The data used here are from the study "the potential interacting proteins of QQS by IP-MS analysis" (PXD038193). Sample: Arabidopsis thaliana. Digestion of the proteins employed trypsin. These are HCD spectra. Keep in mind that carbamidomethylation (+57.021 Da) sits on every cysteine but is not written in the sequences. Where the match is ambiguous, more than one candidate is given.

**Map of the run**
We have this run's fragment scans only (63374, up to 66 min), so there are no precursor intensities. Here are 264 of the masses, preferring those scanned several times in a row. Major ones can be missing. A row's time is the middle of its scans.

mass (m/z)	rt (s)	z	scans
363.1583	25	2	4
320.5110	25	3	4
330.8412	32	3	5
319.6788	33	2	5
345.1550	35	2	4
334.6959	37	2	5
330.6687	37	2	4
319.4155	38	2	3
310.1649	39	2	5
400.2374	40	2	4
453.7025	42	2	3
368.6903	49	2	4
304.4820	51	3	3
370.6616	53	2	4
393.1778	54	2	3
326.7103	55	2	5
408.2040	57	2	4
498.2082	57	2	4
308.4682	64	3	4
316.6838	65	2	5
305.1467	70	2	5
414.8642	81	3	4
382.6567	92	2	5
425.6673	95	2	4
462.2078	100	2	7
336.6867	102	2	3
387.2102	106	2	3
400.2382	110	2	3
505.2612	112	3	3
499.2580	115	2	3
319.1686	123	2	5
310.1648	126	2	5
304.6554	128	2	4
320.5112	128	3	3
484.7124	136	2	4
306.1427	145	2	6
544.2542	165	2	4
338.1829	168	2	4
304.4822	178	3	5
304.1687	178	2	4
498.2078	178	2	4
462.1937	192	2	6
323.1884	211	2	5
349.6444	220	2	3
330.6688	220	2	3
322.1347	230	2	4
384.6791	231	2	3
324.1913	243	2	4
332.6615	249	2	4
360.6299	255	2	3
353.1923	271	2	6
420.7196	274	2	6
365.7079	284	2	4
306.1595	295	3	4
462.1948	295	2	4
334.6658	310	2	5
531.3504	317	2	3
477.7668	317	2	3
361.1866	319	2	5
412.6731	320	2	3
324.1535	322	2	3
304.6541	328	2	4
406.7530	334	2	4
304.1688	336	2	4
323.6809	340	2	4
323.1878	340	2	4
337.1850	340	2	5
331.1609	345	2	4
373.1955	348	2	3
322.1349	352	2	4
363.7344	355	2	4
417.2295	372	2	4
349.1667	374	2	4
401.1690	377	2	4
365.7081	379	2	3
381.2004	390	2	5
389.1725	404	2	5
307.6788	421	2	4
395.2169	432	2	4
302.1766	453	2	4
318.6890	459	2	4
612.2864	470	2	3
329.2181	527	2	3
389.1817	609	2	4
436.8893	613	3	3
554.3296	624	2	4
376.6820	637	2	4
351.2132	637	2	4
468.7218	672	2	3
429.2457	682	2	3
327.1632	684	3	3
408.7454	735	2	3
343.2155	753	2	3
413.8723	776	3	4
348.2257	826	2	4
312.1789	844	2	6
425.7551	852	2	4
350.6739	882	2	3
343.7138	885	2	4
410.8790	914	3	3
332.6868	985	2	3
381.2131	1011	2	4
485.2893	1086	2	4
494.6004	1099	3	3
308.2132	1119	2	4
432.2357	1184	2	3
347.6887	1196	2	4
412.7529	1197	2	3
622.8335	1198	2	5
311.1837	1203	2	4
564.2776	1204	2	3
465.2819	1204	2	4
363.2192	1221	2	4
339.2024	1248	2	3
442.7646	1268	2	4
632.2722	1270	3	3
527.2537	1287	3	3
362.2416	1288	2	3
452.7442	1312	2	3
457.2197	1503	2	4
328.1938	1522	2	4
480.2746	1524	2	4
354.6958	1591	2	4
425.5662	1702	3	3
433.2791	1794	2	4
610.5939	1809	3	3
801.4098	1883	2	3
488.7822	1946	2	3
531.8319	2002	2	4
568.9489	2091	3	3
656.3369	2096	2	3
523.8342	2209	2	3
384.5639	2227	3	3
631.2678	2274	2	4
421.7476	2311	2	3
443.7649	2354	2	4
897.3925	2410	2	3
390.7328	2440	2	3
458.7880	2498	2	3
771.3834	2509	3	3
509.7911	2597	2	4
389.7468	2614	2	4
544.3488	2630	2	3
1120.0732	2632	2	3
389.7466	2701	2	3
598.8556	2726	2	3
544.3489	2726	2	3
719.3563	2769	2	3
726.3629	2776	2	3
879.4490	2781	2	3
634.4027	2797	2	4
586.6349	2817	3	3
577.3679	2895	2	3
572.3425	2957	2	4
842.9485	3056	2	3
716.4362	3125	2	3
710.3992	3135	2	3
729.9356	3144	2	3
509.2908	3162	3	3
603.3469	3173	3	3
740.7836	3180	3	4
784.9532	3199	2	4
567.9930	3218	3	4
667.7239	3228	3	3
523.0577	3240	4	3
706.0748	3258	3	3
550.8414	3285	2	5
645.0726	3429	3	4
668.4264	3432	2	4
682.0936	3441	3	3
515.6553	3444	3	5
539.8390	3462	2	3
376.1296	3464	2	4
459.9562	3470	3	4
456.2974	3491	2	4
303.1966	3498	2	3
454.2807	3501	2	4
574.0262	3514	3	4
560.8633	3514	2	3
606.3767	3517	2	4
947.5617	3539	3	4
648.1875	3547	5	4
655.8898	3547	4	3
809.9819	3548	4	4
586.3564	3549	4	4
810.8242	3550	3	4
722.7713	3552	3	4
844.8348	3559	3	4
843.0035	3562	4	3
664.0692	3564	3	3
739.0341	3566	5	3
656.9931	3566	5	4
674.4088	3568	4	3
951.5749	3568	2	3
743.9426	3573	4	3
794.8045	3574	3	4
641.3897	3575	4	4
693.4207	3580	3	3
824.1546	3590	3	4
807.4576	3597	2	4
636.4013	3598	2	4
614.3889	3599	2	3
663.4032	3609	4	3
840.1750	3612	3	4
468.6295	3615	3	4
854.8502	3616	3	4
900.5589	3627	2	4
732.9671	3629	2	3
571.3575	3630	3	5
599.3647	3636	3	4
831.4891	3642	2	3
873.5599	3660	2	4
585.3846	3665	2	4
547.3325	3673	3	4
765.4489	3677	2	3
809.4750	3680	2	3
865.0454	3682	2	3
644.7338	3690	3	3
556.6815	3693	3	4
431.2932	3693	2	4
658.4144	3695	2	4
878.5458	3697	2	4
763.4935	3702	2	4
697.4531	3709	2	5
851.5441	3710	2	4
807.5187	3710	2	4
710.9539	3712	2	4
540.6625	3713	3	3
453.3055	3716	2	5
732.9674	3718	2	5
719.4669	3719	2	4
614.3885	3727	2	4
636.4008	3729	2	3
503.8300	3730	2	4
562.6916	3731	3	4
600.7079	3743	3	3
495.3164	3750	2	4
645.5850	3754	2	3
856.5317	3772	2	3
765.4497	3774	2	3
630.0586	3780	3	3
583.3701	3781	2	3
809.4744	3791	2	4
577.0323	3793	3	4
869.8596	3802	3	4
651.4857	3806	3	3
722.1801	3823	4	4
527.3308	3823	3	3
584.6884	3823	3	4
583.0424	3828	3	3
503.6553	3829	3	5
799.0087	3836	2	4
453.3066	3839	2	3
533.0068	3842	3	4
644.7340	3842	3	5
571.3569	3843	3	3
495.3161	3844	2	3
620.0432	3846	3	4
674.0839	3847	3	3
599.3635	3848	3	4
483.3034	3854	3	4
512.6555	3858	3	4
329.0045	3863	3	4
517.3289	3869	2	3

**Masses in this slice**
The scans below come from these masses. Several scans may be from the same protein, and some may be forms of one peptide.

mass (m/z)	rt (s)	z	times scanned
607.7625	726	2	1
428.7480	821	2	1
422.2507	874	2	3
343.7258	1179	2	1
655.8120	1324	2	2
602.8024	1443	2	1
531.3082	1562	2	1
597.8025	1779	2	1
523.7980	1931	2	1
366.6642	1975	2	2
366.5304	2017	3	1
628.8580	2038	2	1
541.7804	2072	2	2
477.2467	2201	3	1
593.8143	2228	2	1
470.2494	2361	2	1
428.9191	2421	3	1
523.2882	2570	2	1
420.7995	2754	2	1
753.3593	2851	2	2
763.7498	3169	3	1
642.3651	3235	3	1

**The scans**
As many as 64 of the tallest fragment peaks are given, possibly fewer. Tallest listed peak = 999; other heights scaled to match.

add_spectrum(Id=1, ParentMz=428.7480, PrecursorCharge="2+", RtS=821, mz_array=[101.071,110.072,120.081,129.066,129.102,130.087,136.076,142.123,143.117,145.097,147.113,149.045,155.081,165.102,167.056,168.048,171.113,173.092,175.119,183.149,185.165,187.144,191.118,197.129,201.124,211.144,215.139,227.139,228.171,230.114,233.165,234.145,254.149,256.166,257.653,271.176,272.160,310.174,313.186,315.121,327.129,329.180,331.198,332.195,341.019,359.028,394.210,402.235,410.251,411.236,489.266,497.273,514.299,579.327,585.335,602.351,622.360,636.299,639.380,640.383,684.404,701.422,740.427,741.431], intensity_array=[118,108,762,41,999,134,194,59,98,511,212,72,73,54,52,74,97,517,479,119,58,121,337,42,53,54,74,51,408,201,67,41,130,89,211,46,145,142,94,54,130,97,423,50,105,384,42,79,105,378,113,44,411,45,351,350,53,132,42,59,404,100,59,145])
Annotation: 175.119 (y1 +R) | 514.299 (y4 +PLE) | 257.653 (y4++) | 585.335 (y5 +A) | 684.404 (y6 +V) | 173.092 (b2 +TA) | 272.160 (b3 +V) | 497.273 (y4-NH3) | 155.081 (b2-H2O) | 254.149 (b3-H2O) | 145.097 (a2)
ID: TAVAPLER, almost certain, 98%
Source protein: Mitochondrial adenine nucleotide transporter ADNT1 (ADNT1, O04619) (or a close relative)

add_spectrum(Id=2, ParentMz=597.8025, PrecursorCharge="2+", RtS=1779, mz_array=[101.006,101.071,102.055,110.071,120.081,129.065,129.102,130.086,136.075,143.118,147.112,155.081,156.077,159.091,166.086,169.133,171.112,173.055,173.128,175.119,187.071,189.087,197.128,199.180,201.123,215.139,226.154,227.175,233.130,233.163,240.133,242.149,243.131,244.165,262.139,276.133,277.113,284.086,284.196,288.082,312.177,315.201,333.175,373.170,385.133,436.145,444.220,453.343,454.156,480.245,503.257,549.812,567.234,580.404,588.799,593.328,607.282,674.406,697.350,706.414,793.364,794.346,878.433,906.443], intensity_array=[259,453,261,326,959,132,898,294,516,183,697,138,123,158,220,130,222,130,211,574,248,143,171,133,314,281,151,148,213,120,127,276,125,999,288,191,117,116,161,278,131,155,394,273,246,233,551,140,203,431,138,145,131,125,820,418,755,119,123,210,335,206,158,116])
Annotation: 147.112 (y1 +K) | 262.139 (y2 +D) | 333.175 (y3 +A) | 480.245 (y4 +F) | 593.328 (y5 +L) | 706.414 (y6 +I) | 129.102 (y1-H2O) | 130.086 (y1-NH3) | 284.086 (b3-NH3) | 385.133 (b4-NH3) | 697.350 (b7-H2O) | 101.071 (a1) | 588.799 (parent-H2O++) | 120.081 (immonium F)
ID: QGDTSILFADK, almost certain, 99%
Source protein: hypothetical protein (At5g53310, A0A178UGH0)

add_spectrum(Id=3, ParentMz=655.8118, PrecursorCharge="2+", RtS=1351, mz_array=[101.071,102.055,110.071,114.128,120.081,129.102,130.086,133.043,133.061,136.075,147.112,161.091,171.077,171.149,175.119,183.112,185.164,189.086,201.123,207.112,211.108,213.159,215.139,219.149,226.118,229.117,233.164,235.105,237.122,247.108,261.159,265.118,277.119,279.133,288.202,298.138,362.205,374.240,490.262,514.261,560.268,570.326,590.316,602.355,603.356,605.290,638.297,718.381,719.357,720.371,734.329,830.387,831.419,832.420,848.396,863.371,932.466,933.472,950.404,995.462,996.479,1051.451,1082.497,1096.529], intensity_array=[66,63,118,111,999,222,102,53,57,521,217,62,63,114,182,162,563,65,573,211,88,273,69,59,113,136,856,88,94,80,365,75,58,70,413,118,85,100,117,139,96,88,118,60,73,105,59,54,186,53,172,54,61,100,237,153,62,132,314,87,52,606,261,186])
Annotation: 147.112 (y1 +K) | 374.240 (y4 +GGI) | 590.316 (y6 +SE) | 719.357 (y7 +E) | 848.396 (y8 +E) | 995.462 (y9 +F) | 1082.497 (y10 +S) | 229.117 (b2 +EV) | 129.102 (y1-H2O) | 130.086 (y1-NH3) | 830.387 (y8-H2O) | 211.108 (b2-H2O) | 298.138 (b3-H2O) | 102.055 (a1) | 201.123 (a2) | 120.081 (immonium F)
ID: EVSFEESEGGIK, almost certain, 99%
Source protein: hypothetical protein (At5g53310, A0A178UGH0)
Looks chimeric with: FLTSEEDSDLR/2 at m/z 656.31, with 175.119 (y1) | 261.159 (b2) | 288.202 (y2) | 362.205 (b3) | 490.262 (y4) | 605.290 (y5) | 734.329 (y6) | 863.371 (y7) | 950.404 (y8) | 1051.451 (y9)

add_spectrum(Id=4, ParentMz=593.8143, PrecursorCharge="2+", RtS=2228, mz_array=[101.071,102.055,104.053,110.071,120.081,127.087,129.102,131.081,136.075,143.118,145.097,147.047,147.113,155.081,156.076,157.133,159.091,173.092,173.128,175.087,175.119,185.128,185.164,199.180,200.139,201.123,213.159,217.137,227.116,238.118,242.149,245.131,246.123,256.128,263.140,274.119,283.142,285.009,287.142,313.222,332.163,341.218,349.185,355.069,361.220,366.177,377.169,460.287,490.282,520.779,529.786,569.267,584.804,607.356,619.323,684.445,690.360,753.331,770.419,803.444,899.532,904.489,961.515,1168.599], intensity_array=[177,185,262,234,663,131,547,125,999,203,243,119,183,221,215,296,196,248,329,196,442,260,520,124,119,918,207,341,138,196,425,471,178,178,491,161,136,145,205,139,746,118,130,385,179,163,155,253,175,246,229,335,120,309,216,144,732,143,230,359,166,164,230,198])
Annotation: 175.119 (y1 +R) | 490.282 (y4 +AMI) | 619.323 (y5 +E) | 690.360 (y6 +A) | 803.444 (y7 +I) | 904.489 (y8 +T) | 961.515 (y9 +G) | 529.786 (y10++ +P) | 283.142 (b4) | 520.779 (y10-H2O++) | 366.177 (b5-H2O) | 101.071 (a2) | 238.118 (int. PGT-H2O) | 256.128 (int. PGT) | 102.055 (immonium E) | 104.053 (immonium M)
ID: AGPGTIAEAMIR, almost certain, 99%
Source protein: Monogalactosyldiacylglycerol synthase 1, chloroplastic (MGD1, O81770)

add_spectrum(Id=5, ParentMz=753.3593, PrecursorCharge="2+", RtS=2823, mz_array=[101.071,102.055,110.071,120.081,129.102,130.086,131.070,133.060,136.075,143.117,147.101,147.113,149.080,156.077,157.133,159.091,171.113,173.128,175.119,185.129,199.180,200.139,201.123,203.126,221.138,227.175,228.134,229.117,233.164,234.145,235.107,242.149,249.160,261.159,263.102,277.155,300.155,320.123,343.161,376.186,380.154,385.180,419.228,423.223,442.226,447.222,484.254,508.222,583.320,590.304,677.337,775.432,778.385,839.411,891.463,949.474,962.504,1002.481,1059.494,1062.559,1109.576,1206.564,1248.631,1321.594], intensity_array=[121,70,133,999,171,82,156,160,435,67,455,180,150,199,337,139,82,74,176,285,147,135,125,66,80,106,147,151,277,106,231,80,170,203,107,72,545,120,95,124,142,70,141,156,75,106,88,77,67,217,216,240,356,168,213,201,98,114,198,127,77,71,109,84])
Annotation: 147.113 (y1 +K) | 423.223 (y3 +FE) | 839.411 (y7) | 1002.481 (y8 +Y) | 1059.494 (y9 +G) | 1206.564 (y10 +F) | 1321.594 (y11 +D) | 185.129 (b2 +LA) | 300.155 (b3 +D) | 447.222 (b4 +F) | 129.102 (y1-H2O) | 130.086 (y1-NH3) | 157.133 (a2) | 419.228 (a4) | 320.123 (int. DFG) | 376.186 (int. DIF) | 102.055 (immonium E) | 120.081 (immonium F) | 136.075 (immonium Y)
ID: LADFGYSTDIFEK, almost certain, 99%
Source protein: Probable methyltransferase PMT1 (At3g23300, Q8H118)

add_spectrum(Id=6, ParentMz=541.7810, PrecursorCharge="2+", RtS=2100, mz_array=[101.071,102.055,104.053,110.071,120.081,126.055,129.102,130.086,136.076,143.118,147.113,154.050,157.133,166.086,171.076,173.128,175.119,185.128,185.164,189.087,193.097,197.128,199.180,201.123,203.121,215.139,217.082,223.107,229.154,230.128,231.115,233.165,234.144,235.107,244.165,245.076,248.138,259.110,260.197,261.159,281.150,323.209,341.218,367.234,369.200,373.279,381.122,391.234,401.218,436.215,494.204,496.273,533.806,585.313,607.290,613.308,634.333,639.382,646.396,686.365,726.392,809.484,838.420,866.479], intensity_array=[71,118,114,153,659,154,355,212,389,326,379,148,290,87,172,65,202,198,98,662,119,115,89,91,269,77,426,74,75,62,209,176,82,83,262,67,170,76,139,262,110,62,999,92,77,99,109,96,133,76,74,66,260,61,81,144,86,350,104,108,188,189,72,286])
Annotation: 147.113 (y1 +K) | 260.197 (y2 +L) | 373.279 (y3 +L) | 646.396 (y5 +CL) | 866.479 (y7 +GY) | 217.082 (b2 +SE) | 129.102 (y1-H2O) | 130.086 (y1-NH3) | 189.087 (a2) | 381.122 (int. GYC) | 494.204 (int. GYCL) | 102.055 (immonium E) | 136.076 (immonium Y)
ID: SEGYCLLLK, almost certain, 99%
Source protein: Protein virilizer homolog (VIR, F4J8G7)

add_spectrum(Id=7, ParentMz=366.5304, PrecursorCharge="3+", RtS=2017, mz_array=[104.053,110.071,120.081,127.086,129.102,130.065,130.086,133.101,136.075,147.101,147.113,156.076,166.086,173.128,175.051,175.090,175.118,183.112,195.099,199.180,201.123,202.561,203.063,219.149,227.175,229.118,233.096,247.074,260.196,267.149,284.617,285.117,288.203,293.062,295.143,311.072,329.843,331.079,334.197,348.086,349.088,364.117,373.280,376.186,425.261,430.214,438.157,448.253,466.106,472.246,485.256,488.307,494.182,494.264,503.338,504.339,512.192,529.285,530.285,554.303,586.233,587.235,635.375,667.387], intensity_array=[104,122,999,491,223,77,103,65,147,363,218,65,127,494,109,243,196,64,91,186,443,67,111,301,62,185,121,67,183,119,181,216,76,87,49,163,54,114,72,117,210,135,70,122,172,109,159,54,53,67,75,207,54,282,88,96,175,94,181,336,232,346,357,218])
Annotation: 175.118 (y1 +R) | 288.203 (y2 +L) | 425.261 (y3 +H) | 554.303 (y4 +E) | 667.387 (y5 +I) | 334.197 (y5++) | 448.253 (y7++ +DL) | 175.090 (a2) | 104.053 (immonium M) | 110.071 (immonium H)
ID: AMDLIEHLR, highly likely, 90%
Source protein: Putative methyltransferase At1g22800, mitochondrial (At1g22800, O80543)

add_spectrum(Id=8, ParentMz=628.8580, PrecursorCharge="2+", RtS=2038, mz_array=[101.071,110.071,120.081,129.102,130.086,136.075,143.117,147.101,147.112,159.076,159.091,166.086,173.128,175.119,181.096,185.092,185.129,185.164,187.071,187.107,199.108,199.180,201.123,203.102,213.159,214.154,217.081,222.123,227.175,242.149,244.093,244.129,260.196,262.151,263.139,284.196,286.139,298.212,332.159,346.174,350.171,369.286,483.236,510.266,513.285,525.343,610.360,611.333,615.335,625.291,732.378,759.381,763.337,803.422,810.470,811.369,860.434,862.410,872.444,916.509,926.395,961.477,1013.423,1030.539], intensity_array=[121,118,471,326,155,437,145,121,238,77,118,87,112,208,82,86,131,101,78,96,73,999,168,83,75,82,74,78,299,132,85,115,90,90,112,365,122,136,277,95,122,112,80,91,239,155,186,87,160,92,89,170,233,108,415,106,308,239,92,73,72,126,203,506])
Annotation: 147.112 (y1 +K) | 260.196 (y2 +I) | 615.335 (y5 +PEE) | 759.381 (y7 +GS) | 860.434 (y8 +T) | 1030.539 (y10 +GL) | 227.175 (b2 +LI) | 284.196 (b3 +G) | 129.102 (y1-H2O) | 130.086 (y1-NH3) | 199.180 (a2)
ID: LIGLTGSPEEIK, almost certain, 99%
Source protein: Protein SCO1 homolog 1, mitochondrial (HCC1, Q8VYP0)

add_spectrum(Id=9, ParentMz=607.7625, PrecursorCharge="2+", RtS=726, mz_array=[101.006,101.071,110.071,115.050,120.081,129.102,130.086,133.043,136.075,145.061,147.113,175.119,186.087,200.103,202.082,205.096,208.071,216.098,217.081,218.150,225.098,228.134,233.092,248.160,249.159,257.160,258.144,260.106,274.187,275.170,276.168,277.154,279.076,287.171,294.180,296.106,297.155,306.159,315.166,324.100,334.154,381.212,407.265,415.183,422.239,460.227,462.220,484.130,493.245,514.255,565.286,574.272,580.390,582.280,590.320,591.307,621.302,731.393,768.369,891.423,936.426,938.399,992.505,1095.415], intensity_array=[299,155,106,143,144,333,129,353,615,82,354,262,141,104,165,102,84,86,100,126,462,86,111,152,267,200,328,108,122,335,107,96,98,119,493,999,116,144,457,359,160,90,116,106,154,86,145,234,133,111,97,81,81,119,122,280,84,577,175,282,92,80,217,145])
Annotation: 147.113 (y1 +K) | 218.150 (y2 +A) | 731.393 (y7) | 891.423 (y8 +C) | 324.100 (b2 +CY) | 484.130 (b3 +C) | 129.102 (y1-H2O) | 130.086 (y1-NH3) | 133.043 (a1) | 296.106 (a2) | 415.183 (int. PSTE) | 136.075 (immonium Y)
ID: CYCPSTEVAK, highly likely, 90%
Source protein: Monogalactosyldiacylglycerol synthase 1, chloroplastic (MGD1, O81770)

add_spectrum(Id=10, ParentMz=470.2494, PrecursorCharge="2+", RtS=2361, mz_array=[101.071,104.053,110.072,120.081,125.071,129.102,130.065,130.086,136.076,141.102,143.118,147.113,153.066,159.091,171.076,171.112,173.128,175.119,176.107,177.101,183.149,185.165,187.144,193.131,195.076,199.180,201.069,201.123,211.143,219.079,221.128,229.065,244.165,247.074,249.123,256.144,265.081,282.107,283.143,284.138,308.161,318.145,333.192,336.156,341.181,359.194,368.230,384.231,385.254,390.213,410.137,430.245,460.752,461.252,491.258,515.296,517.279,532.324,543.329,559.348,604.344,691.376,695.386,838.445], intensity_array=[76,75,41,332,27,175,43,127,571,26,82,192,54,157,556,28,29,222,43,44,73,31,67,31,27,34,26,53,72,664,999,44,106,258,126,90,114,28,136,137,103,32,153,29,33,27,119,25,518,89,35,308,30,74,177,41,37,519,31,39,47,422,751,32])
Annotation: 147.113 (y1 +K) | 333.192 (y2 +W) | 390.213 (y3 +G) | 491.258 (y4 +T) | 604.344 (y5 +L) | 691.376 (y6 +S) | 838.445 (y7 +F) | 249.123 (b2 +TF) | 336.156 (b3 +S) | 129.102 (y1-H2O) | 130.086 (y1-NH3) | 318.145 (b3-H2O) | 221.128 (a2) | 308.161 (a3) | 359.194 (int. SLTG) | 120.081 (immonium F) | 159.091 (immonium W)
ID: TFSLTGWK, almost certain, 99%
Source protein: DIS3-like exonuclease 2 (AT9943_LOCUS5762, A0A7G2E6X0)

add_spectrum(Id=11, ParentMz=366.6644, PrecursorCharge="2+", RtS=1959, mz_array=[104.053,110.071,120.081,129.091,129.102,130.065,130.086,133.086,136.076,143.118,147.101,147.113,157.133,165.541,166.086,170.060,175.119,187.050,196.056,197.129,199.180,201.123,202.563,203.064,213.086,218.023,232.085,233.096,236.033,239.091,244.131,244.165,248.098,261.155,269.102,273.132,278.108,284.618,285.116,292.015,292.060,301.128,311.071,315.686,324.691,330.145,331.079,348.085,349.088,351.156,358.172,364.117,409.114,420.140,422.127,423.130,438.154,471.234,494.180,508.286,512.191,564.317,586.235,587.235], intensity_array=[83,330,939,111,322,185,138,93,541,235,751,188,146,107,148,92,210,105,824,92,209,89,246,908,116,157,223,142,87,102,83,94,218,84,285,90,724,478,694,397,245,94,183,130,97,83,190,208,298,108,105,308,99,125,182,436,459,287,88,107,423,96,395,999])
Annotation: no assignments
ID: unassigned

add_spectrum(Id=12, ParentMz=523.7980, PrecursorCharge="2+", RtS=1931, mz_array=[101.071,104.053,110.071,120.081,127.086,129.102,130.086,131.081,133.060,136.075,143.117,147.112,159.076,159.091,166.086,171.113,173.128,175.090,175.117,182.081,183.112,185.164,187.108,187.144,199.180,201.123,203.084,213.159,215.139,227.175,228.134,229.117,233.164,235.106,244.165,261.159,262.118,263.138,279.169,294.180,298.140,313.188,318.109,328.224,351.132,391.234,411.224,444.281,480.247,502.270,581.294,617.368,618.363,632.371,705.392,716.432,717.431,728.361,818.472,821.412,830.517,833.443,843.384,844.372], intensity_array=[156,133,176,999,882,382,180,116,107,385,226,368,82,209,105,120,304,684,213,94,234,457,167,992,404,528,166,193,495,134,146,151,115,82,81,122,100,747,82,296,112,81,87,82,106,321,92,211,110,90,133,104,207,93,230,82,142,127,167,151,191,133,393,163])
Annotation: 147.112 (y1 +K) | 294.180 (y2 +F) | 391.234 (y3 +P) | 618.363 (y5 +VQ) | 705.392 (y6 +S) | 818.472 (y7 +L) | 229.117 (b2 +EV) | 129.102 (y1-H2O) | 130.086 (y1-NH3) | 502.270 (y4-NH3) | 411.224 (b4-H2O) | 201.123 (a2) | 101.071 (immonium Q) | 120.081 (immonium F)
ID: EVLSVQPFK, almost certain, 99%
Source protein: Uncharacterized protein (C24_LOCUS23610, A0A5S9Y9H0)

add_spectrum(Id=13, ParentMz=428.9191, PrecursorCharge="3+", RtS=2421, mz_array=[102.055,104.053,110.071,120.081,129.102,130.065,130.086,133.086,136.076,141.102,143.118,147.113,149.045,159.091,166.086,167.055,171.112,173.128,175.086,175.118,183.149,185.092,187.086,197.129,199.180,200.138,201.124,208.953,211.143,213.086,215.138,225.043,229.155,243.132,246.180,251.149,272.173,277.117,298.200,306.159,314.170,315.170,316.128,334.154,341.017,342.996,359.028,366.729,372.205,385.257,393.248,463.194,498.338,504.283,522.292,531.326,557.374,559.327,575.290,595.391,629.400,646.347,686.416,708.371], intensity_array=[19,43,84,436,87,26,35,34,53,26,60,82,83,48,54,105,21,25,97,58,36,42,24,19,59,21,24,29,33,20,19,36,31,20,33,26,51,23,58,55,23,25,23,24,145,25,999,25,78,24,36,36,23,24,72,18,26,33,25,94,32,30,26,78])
Annotation: 175.118 (y1 +R) | 272.173 (y2 +P) | 385.257 (y3 +I) | 498.338 (y4 +L) | 595.391 (y5 +P) | 298.200 (y5++) | 366.729 (y6++ +H) | 213.086 (b2 +DP) | 185.092 (a2) | 110.071 (immonium H)
ID: DPNLLHPLIPR, highly likely, 90%
Source protein: Histone-lysine N-methyltransferase SUVR5 (SUVR5, O64827)

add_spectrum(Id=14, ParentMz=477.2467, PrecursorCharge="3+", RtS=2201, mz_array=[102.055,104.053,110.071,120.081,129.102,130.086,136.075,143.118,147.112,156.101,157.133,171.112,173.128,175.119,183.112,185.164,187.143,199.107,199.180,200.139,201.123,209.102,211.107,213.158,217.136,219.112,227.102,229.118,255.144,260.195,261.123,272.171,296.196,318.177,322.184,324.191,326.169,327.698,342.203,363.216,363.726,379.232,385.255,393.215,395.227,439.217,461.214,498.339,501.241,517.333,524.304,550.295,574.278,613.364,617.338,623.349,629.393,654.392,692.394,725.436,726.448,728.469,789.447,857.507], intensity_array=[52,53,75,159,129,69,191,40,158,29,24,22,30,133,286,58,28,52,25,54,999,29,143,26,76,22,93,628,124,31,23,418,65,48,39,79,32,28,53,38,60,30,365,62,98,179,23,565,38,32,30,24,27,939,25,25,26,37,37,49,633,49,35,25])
Annotation: no assignments
ID: no peptide assigned

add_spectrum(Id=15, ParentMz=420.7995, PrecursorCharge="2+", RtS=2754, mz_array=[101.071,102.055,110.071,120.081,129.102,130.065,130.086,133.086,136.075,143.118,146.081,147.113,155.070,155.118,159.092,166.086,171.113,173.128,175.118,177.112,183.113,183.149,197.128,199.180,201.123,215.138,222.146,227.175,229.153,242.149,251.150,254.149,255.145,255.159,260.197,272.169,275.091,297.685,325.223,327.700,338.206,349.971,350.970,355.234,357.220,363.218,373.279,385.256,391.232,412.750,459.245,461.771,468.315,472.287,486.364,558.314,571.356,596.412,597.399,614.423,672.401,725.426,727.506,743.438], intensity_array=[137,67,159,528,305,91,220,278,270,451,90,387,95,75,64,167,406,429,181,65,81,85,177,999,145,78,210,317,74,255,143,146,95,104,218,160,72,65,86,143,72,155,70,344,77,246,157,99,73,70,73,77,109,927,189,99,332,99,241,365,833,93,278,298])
Annotation: 147.113 (y1 +K) | 260.197 (y2 +L) | 373.279 (y3 +L) | 486.364 (y4 +L) | 614.423 (y5 +Q) | 727.506 (y6 +L) | 227.175 (b2 +LL) | 355.234 (b3 +Q) | 468.315 (b4 +L) | 129.102 (y1-H2O) | 130.086 (y1-NH3) | 597.399 (y5-NH3) | 338.206 (b3-NH3) | 199.180 (a2) | 101.071 (immonium Q)
ID: LLQLLLK, about even, 50%; LLQLLIK, about even, 50%
Mass alone cannot separate the I and L versions.
Source protein: Protein virilizer homolog (VIR, F4J8G7)
Looks chimeric with: VATVSLPR/2 at m/z 421.76, with 171.113 (b2) | 175.118 (y1) | 272.169 (y2) | 385.256 (y3) | 472.287 (y4) | 571.356 (y5) | 672.401 (y6) | 743.438 (y7)

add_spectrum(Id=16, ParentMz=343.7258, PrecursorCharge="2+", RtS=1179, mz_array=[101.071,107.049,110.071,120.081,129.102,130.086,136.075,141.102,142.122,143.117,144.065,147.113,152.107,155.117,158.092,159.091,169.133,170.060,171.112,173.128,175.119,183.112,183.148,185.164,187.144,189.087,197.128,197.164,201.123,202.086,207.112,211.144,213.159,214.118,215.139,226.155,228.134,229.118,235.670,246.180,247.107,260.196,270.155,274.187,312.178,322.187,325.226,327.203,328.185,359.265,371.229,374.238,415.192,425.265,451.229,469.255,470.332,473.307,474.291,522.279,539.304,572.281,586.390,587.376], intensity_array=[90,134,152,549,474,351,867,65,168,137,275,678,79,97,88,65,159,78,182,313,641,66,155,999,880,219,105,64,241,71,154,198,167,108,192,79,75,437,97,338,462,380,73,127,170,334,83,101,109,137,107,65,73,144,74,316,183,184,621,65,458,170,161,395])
Annotation: 587.376 (y6) | 171.112 (b2 +VA) | 228.134 (b3 +G) | 143.117 (a2)
ID: VAGTIII, less likely, 15%; VAGTIIL, less likely, 15%
Mass alone cannot separate the I and L versions.
Source protein: a variant or close relative of hypothetical protein (AT9943_LOCUS10559, A0A7G2EJB3), if the peptide is right

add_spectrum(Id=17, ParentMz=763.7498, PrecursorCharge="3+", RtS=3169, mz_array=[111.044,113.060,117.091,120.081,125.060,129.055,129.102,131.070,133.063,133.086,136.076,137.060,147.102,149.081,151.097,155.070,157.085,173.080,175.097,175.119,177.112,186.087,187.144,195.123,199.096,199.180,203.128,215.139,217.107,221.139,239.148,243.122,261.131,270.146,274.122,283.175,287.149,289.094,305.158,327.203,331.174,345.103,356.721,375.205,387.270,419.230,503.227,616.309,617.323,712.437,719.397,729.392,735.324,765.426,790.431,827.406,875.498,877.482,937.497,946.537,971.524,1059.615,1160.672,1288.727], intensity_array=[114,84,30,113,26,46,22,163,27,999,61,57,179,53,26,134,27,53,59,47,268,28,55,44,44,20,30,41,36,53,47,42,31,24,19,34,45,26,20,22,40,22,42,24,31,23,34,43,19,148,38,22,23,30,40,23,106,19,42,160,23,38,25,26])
Annotation: 175.119 (y1 +R) | 387.270 (y3 +VI) | 712.437 (y6 +PLD) | 356.721 (y6++) | 875.498 (y7 +Y) | 946.537 (y8 +A) | 1059.615 (y9 +I) | 1160.672 (y10 +T) | 1288.727 (y11 +Q) | 215.139 (b2 +LT) | 503.227 (b5 +CGA) | 616.309 (b6 +I) | 827.406 (b9-H2O) | 187.144 (a2) | 289.094 (int. CGA) | 136.076 (immonium Y)
ID: LTCGAIAGTVGQTIAYPLDVIR, almost certain, 99%
Source protein: Mitochondrial adenine nucleotide transporter ADNT1 (ADNT1, O04619)

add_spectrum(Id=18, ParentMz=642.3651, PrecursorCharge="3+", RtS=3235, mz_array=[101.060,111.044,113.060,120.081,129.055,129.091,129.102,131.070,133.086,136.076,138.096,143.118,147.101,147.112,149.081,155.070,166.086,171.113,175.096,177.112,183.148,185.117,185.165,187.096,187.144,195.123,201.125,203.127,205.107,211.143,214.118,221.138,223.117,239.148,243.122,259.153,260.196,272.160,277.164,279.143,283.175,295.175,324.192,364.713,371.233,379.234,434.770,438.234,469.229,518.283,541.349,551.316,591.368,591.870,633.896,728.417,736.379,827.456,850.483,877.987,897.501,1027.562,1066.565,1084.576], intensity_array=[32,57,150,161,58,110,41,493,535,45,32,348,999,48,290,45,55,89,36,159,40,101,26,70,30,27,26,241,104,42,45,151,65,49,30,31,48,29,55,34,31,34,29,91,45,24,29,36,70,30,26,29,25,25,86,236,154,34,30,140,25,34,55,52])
Annotation: 147.112 (y1 +K) | 260.196 (y2 +L) | 195.123 (y3++ +E) | 518.283 (y4 +E) | 728.417 (y6 +PL) | 364.713 (y6++) | 827.456 (y14++) | 877.987 (y15++ +T) | 171.113 (b2 +GI) | 272.160 (b3 +T) | 541.349 (b5 +LR) | 850.483 (b8 +PPD) | 1084.576 (b10 +FS) | 129.102 (y1-H2O) | 371.233 (y3-H2O) | 1066.565 (b10-H2O) | 143.118 (a2) | 469.229 (int. PLEE) | 120.081 (immonium F)
ID: GITLRPPDFSIPLEELK, almost certain, 99%
Source protein: DIS3-like exonuclease 2 (AT9943_LOCUS5762, A0A7G2E6X0)

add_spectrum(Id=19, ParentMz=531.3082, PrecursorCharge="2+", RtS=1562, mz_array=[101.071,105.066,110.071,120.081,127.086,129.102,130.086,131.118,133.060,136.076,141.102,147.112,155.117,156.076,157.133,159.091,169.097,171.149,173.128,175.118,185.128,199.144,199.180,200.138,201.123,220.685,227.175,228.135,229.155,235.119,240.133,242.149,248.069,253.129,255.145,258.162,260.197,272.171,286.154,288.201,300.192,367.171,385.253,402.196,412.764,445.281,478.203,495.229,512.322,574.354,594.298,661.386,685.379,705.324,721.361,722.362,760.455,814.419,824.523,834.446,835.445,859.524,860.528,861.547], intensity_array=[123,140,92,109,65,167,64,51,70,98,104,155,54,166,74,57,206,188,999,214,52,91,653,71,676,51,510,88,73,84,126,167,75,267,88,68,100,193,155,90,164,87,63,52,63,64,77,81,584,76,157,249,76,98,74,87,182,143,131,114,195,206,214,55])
Annotation: 156.076 (y1 +H) | 253.129 (y2 +P) | 367.171 (y3 +N) | 495.229 (y4 +Q) | 594.298 (y5 +V) | 722.362 (y6 +Q) | 835.445 (y7 +L) | 227.175 (b2 +IL) | 235.119 (y2-H2O) | 478.203 (y4-NH3) | 705.324 (y6-NH3) | 199.180 (a2) | 101.071 (immonium Q) | 110.071 (immonium H)
ID: ILLQVQNPH, almost certain, 99%
Source protein: Mitochondrial adenine nucleotide transporter ADNT1 (ADNT1, O04619)

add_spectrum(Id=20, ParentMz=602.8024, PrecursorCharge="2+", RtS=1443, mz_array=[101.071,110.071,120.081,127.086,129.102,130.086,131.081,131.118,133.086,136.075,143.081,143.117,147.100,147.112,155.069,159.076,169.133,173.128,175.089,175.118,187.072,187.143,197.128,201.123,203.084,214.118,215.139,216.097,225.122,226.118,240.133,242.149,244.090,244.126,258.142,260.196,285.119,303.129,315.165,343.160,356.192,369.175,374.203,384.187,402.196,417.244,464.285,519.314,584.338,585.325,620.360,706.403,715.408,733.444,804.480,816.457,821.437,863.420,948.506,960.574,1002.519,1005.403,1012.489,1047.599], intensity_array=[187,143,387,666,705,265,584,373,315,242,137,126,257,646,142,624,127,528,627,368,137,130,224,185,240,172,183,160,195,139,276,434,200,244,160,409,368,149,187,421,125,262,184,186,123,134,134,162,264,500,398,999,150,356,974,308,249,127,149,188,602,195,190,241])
Annotation: 175.118 (y1 +R) | 417.244 (y3 +LE) | 715.408 (y6 +NAL) | 816.457 (y7 +T) | 1002.519 (y9 +GE) | 203.084 (b2 +AM) | 584.338 (y5-NH3) | 175.089 (a2)
ID: AMGETNALLER, highly likely, 90%
Source protein: Putative methyltransferase At1g22800, mitochondrial (At1g22800, O80543)

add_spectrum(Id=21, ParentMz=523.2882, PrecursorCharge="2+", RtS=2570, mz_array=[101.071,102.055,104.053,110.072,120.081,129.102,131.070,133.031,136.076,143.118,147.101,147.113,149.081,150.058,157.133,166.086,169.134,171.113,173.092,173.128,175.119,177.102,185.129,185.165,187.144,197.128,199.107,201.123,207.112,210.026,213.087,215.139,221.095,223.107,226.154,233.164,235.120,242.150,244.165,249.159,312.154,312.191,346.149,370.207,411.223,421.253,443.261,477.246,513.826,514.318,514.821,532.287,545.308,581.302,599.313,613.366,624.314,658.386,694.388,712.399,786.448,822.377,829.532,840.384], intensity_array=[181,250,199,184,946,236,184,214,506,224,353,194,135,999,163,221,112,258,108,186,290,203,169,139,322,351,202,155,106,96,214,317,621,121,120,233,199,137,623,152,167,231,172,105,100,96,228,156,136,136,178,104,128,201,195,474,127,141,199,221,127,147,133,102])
Annotation: 150.058 (y1 +M) | 221.095 (y2 +A) | 171.113 (b2 +LG) | 242.150 (b3 +A) | 370.207 (b5 +GA) | 599.313 (b8 +TAG) | 712.399 (b9 +I) | 581.302 (b8-H2O) | 694.388 (b9-H2O) | 143.118 (a2) | 104.053 (immonium M)
ID: LGAGATAGIIAM, almost certain, 99%
Source protein: Mitochondrial adenine nucleotide transporter ADNT1 (ADNT1, O04619)

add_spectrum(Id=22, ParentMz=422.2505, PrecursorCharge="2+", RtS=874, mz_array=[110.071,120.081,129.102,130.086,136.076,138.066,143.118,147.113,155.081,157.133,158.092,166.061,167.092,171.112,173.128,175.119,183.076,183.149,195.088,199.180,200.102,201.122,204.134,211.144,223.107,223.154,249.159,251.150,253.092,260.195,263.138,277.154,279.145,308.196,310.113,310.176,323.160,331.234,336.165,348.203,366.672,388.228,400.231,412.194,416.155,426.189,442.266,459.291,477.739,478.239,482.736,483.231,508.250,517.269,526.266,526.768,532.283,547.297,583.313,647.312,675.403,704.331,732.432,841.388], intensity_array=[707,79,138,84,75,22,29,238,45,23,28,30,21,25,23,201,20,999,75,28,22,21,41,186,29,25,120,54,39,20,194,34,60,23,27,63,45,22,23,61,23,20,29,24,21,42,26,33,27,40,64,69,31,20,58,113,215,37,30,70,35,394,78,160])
Annotation: 147.113 (y1 +K) | 260.195 (y2 +I) | 331.234 (y3 +A) | 459.291 (y4 +Q) | 129.102 (y1-H2O) | 130.086 (y1-NH3) | 442.266 (y4-NH3) | 183.076 (b2-H2O)
ID: EAAIQAIK, highly likely, 90%
Source protein: DIS3-like exonuclease 2 (AT9943_LOCUS5762, A0A7G2E6X0)

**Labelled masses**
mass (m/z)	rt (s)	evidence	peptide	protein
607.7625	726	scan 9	CYCPSTEVAK	MGD1
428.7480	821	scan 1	TAVAPLER	ADNT1 (or a close relative)
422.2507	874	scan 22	EAAIQAIK	DIS3-like exonuclease 2 (A0A7G2E6X0)
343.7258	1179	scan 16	VAGTIII (only a guess)	a variant or close relative of hypothetical protein (A0A7G2EJB3), if the peptide is right
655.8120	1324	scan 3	EVSFEESEGGIK	hypothetical protein (A0A178UGH0)
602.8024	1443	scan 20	AMGETNALLER	At1g22800
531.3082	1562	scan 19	ILLQVQNPH	ADNT1
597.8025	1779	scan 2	QGDTSILFADK	hypothetical protein (A0A178UGH0)
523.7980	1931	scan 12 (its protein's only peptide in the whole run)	EVLSVQPFK	Uncharacterized protein (A0A5S9Y9H0) (rests on one peptide)
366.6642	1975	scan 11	unassigned	-
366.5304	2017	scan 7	AMDLIEHLR	At1g22800
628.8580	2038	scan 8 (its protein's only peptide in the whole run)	LIGLTGSPEEIK	HCC1 (rests on one peptide)
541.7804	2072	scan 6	SEGYCLLLK	VIR
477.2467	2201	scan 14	unassigned	-
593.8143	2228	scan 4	AGPGTIAEAMIR	MGD1
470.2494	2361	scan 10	TFSLTGWK	DIS3-like exonuclease 2 (A0A7G2E6X0)
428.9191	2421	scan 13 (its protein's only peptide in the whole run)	DPNLLHPLIPR	SUVR5 (rests on one peptide)
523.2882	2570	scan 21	LGAGATAGIIAM	ADNT1
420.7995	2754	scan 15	LLQLLLK (I or L uncertain)	VIR
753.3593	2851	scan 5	LADFGYSTDIFEK	At3g23300
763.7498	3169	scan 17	LTCGAIAGTVGQTIAYPLDVIR	ADNT1
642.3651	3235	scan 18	GITLRPPDFSIPLEELK	DIS3-like exonuclease 2 (A0A7G2E6X0)

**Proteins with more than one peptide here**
- Scans 1, 17, 19 and 21: 4 peptides of Mitochondrial adenine nucleotide transporter ADNT1 (ADNT1, O04619). These scans cover residues 54-61, 64-72, 145-156 and 248-269 of its 352 residues. 1 of the peptides could also come from a close relative.
- Scans 2 and 3: 2 peptides of hypothetical protein (At5g53310, A0A178UGH0). These scans cover residues 74-84 and 193-204 of its 210 residues.
- Scans 4 and 9: 2 peptides of Monogalactosyldiacylglycerol synthase 1, chloroplastic (MGD1, O81770). These scans cover residues 295-304 and 431-442 of its 533 residues.
- Scans 6 and 15: 2 peptides of Protein virilizer homolog (VIR, F4J8G7). These scans cover residues 187-193 and 394-402 of its 2138 residues.
- Scans 7 and 20: 2 peptides of Putative methyltransferase At1g22800, mitochondrial (At1g22800, O80543). These scans cover residues 267-286 of its 355 residues.
- Scans 10, 18 and 22: 3 peptides of DIS3-like exonuclease 2 (AT9943_LOCUS5762, A0A7G2E6X0). These scans cover residues 1152-1159, 1243-1259 and 1338-1345 of its 1493 residues.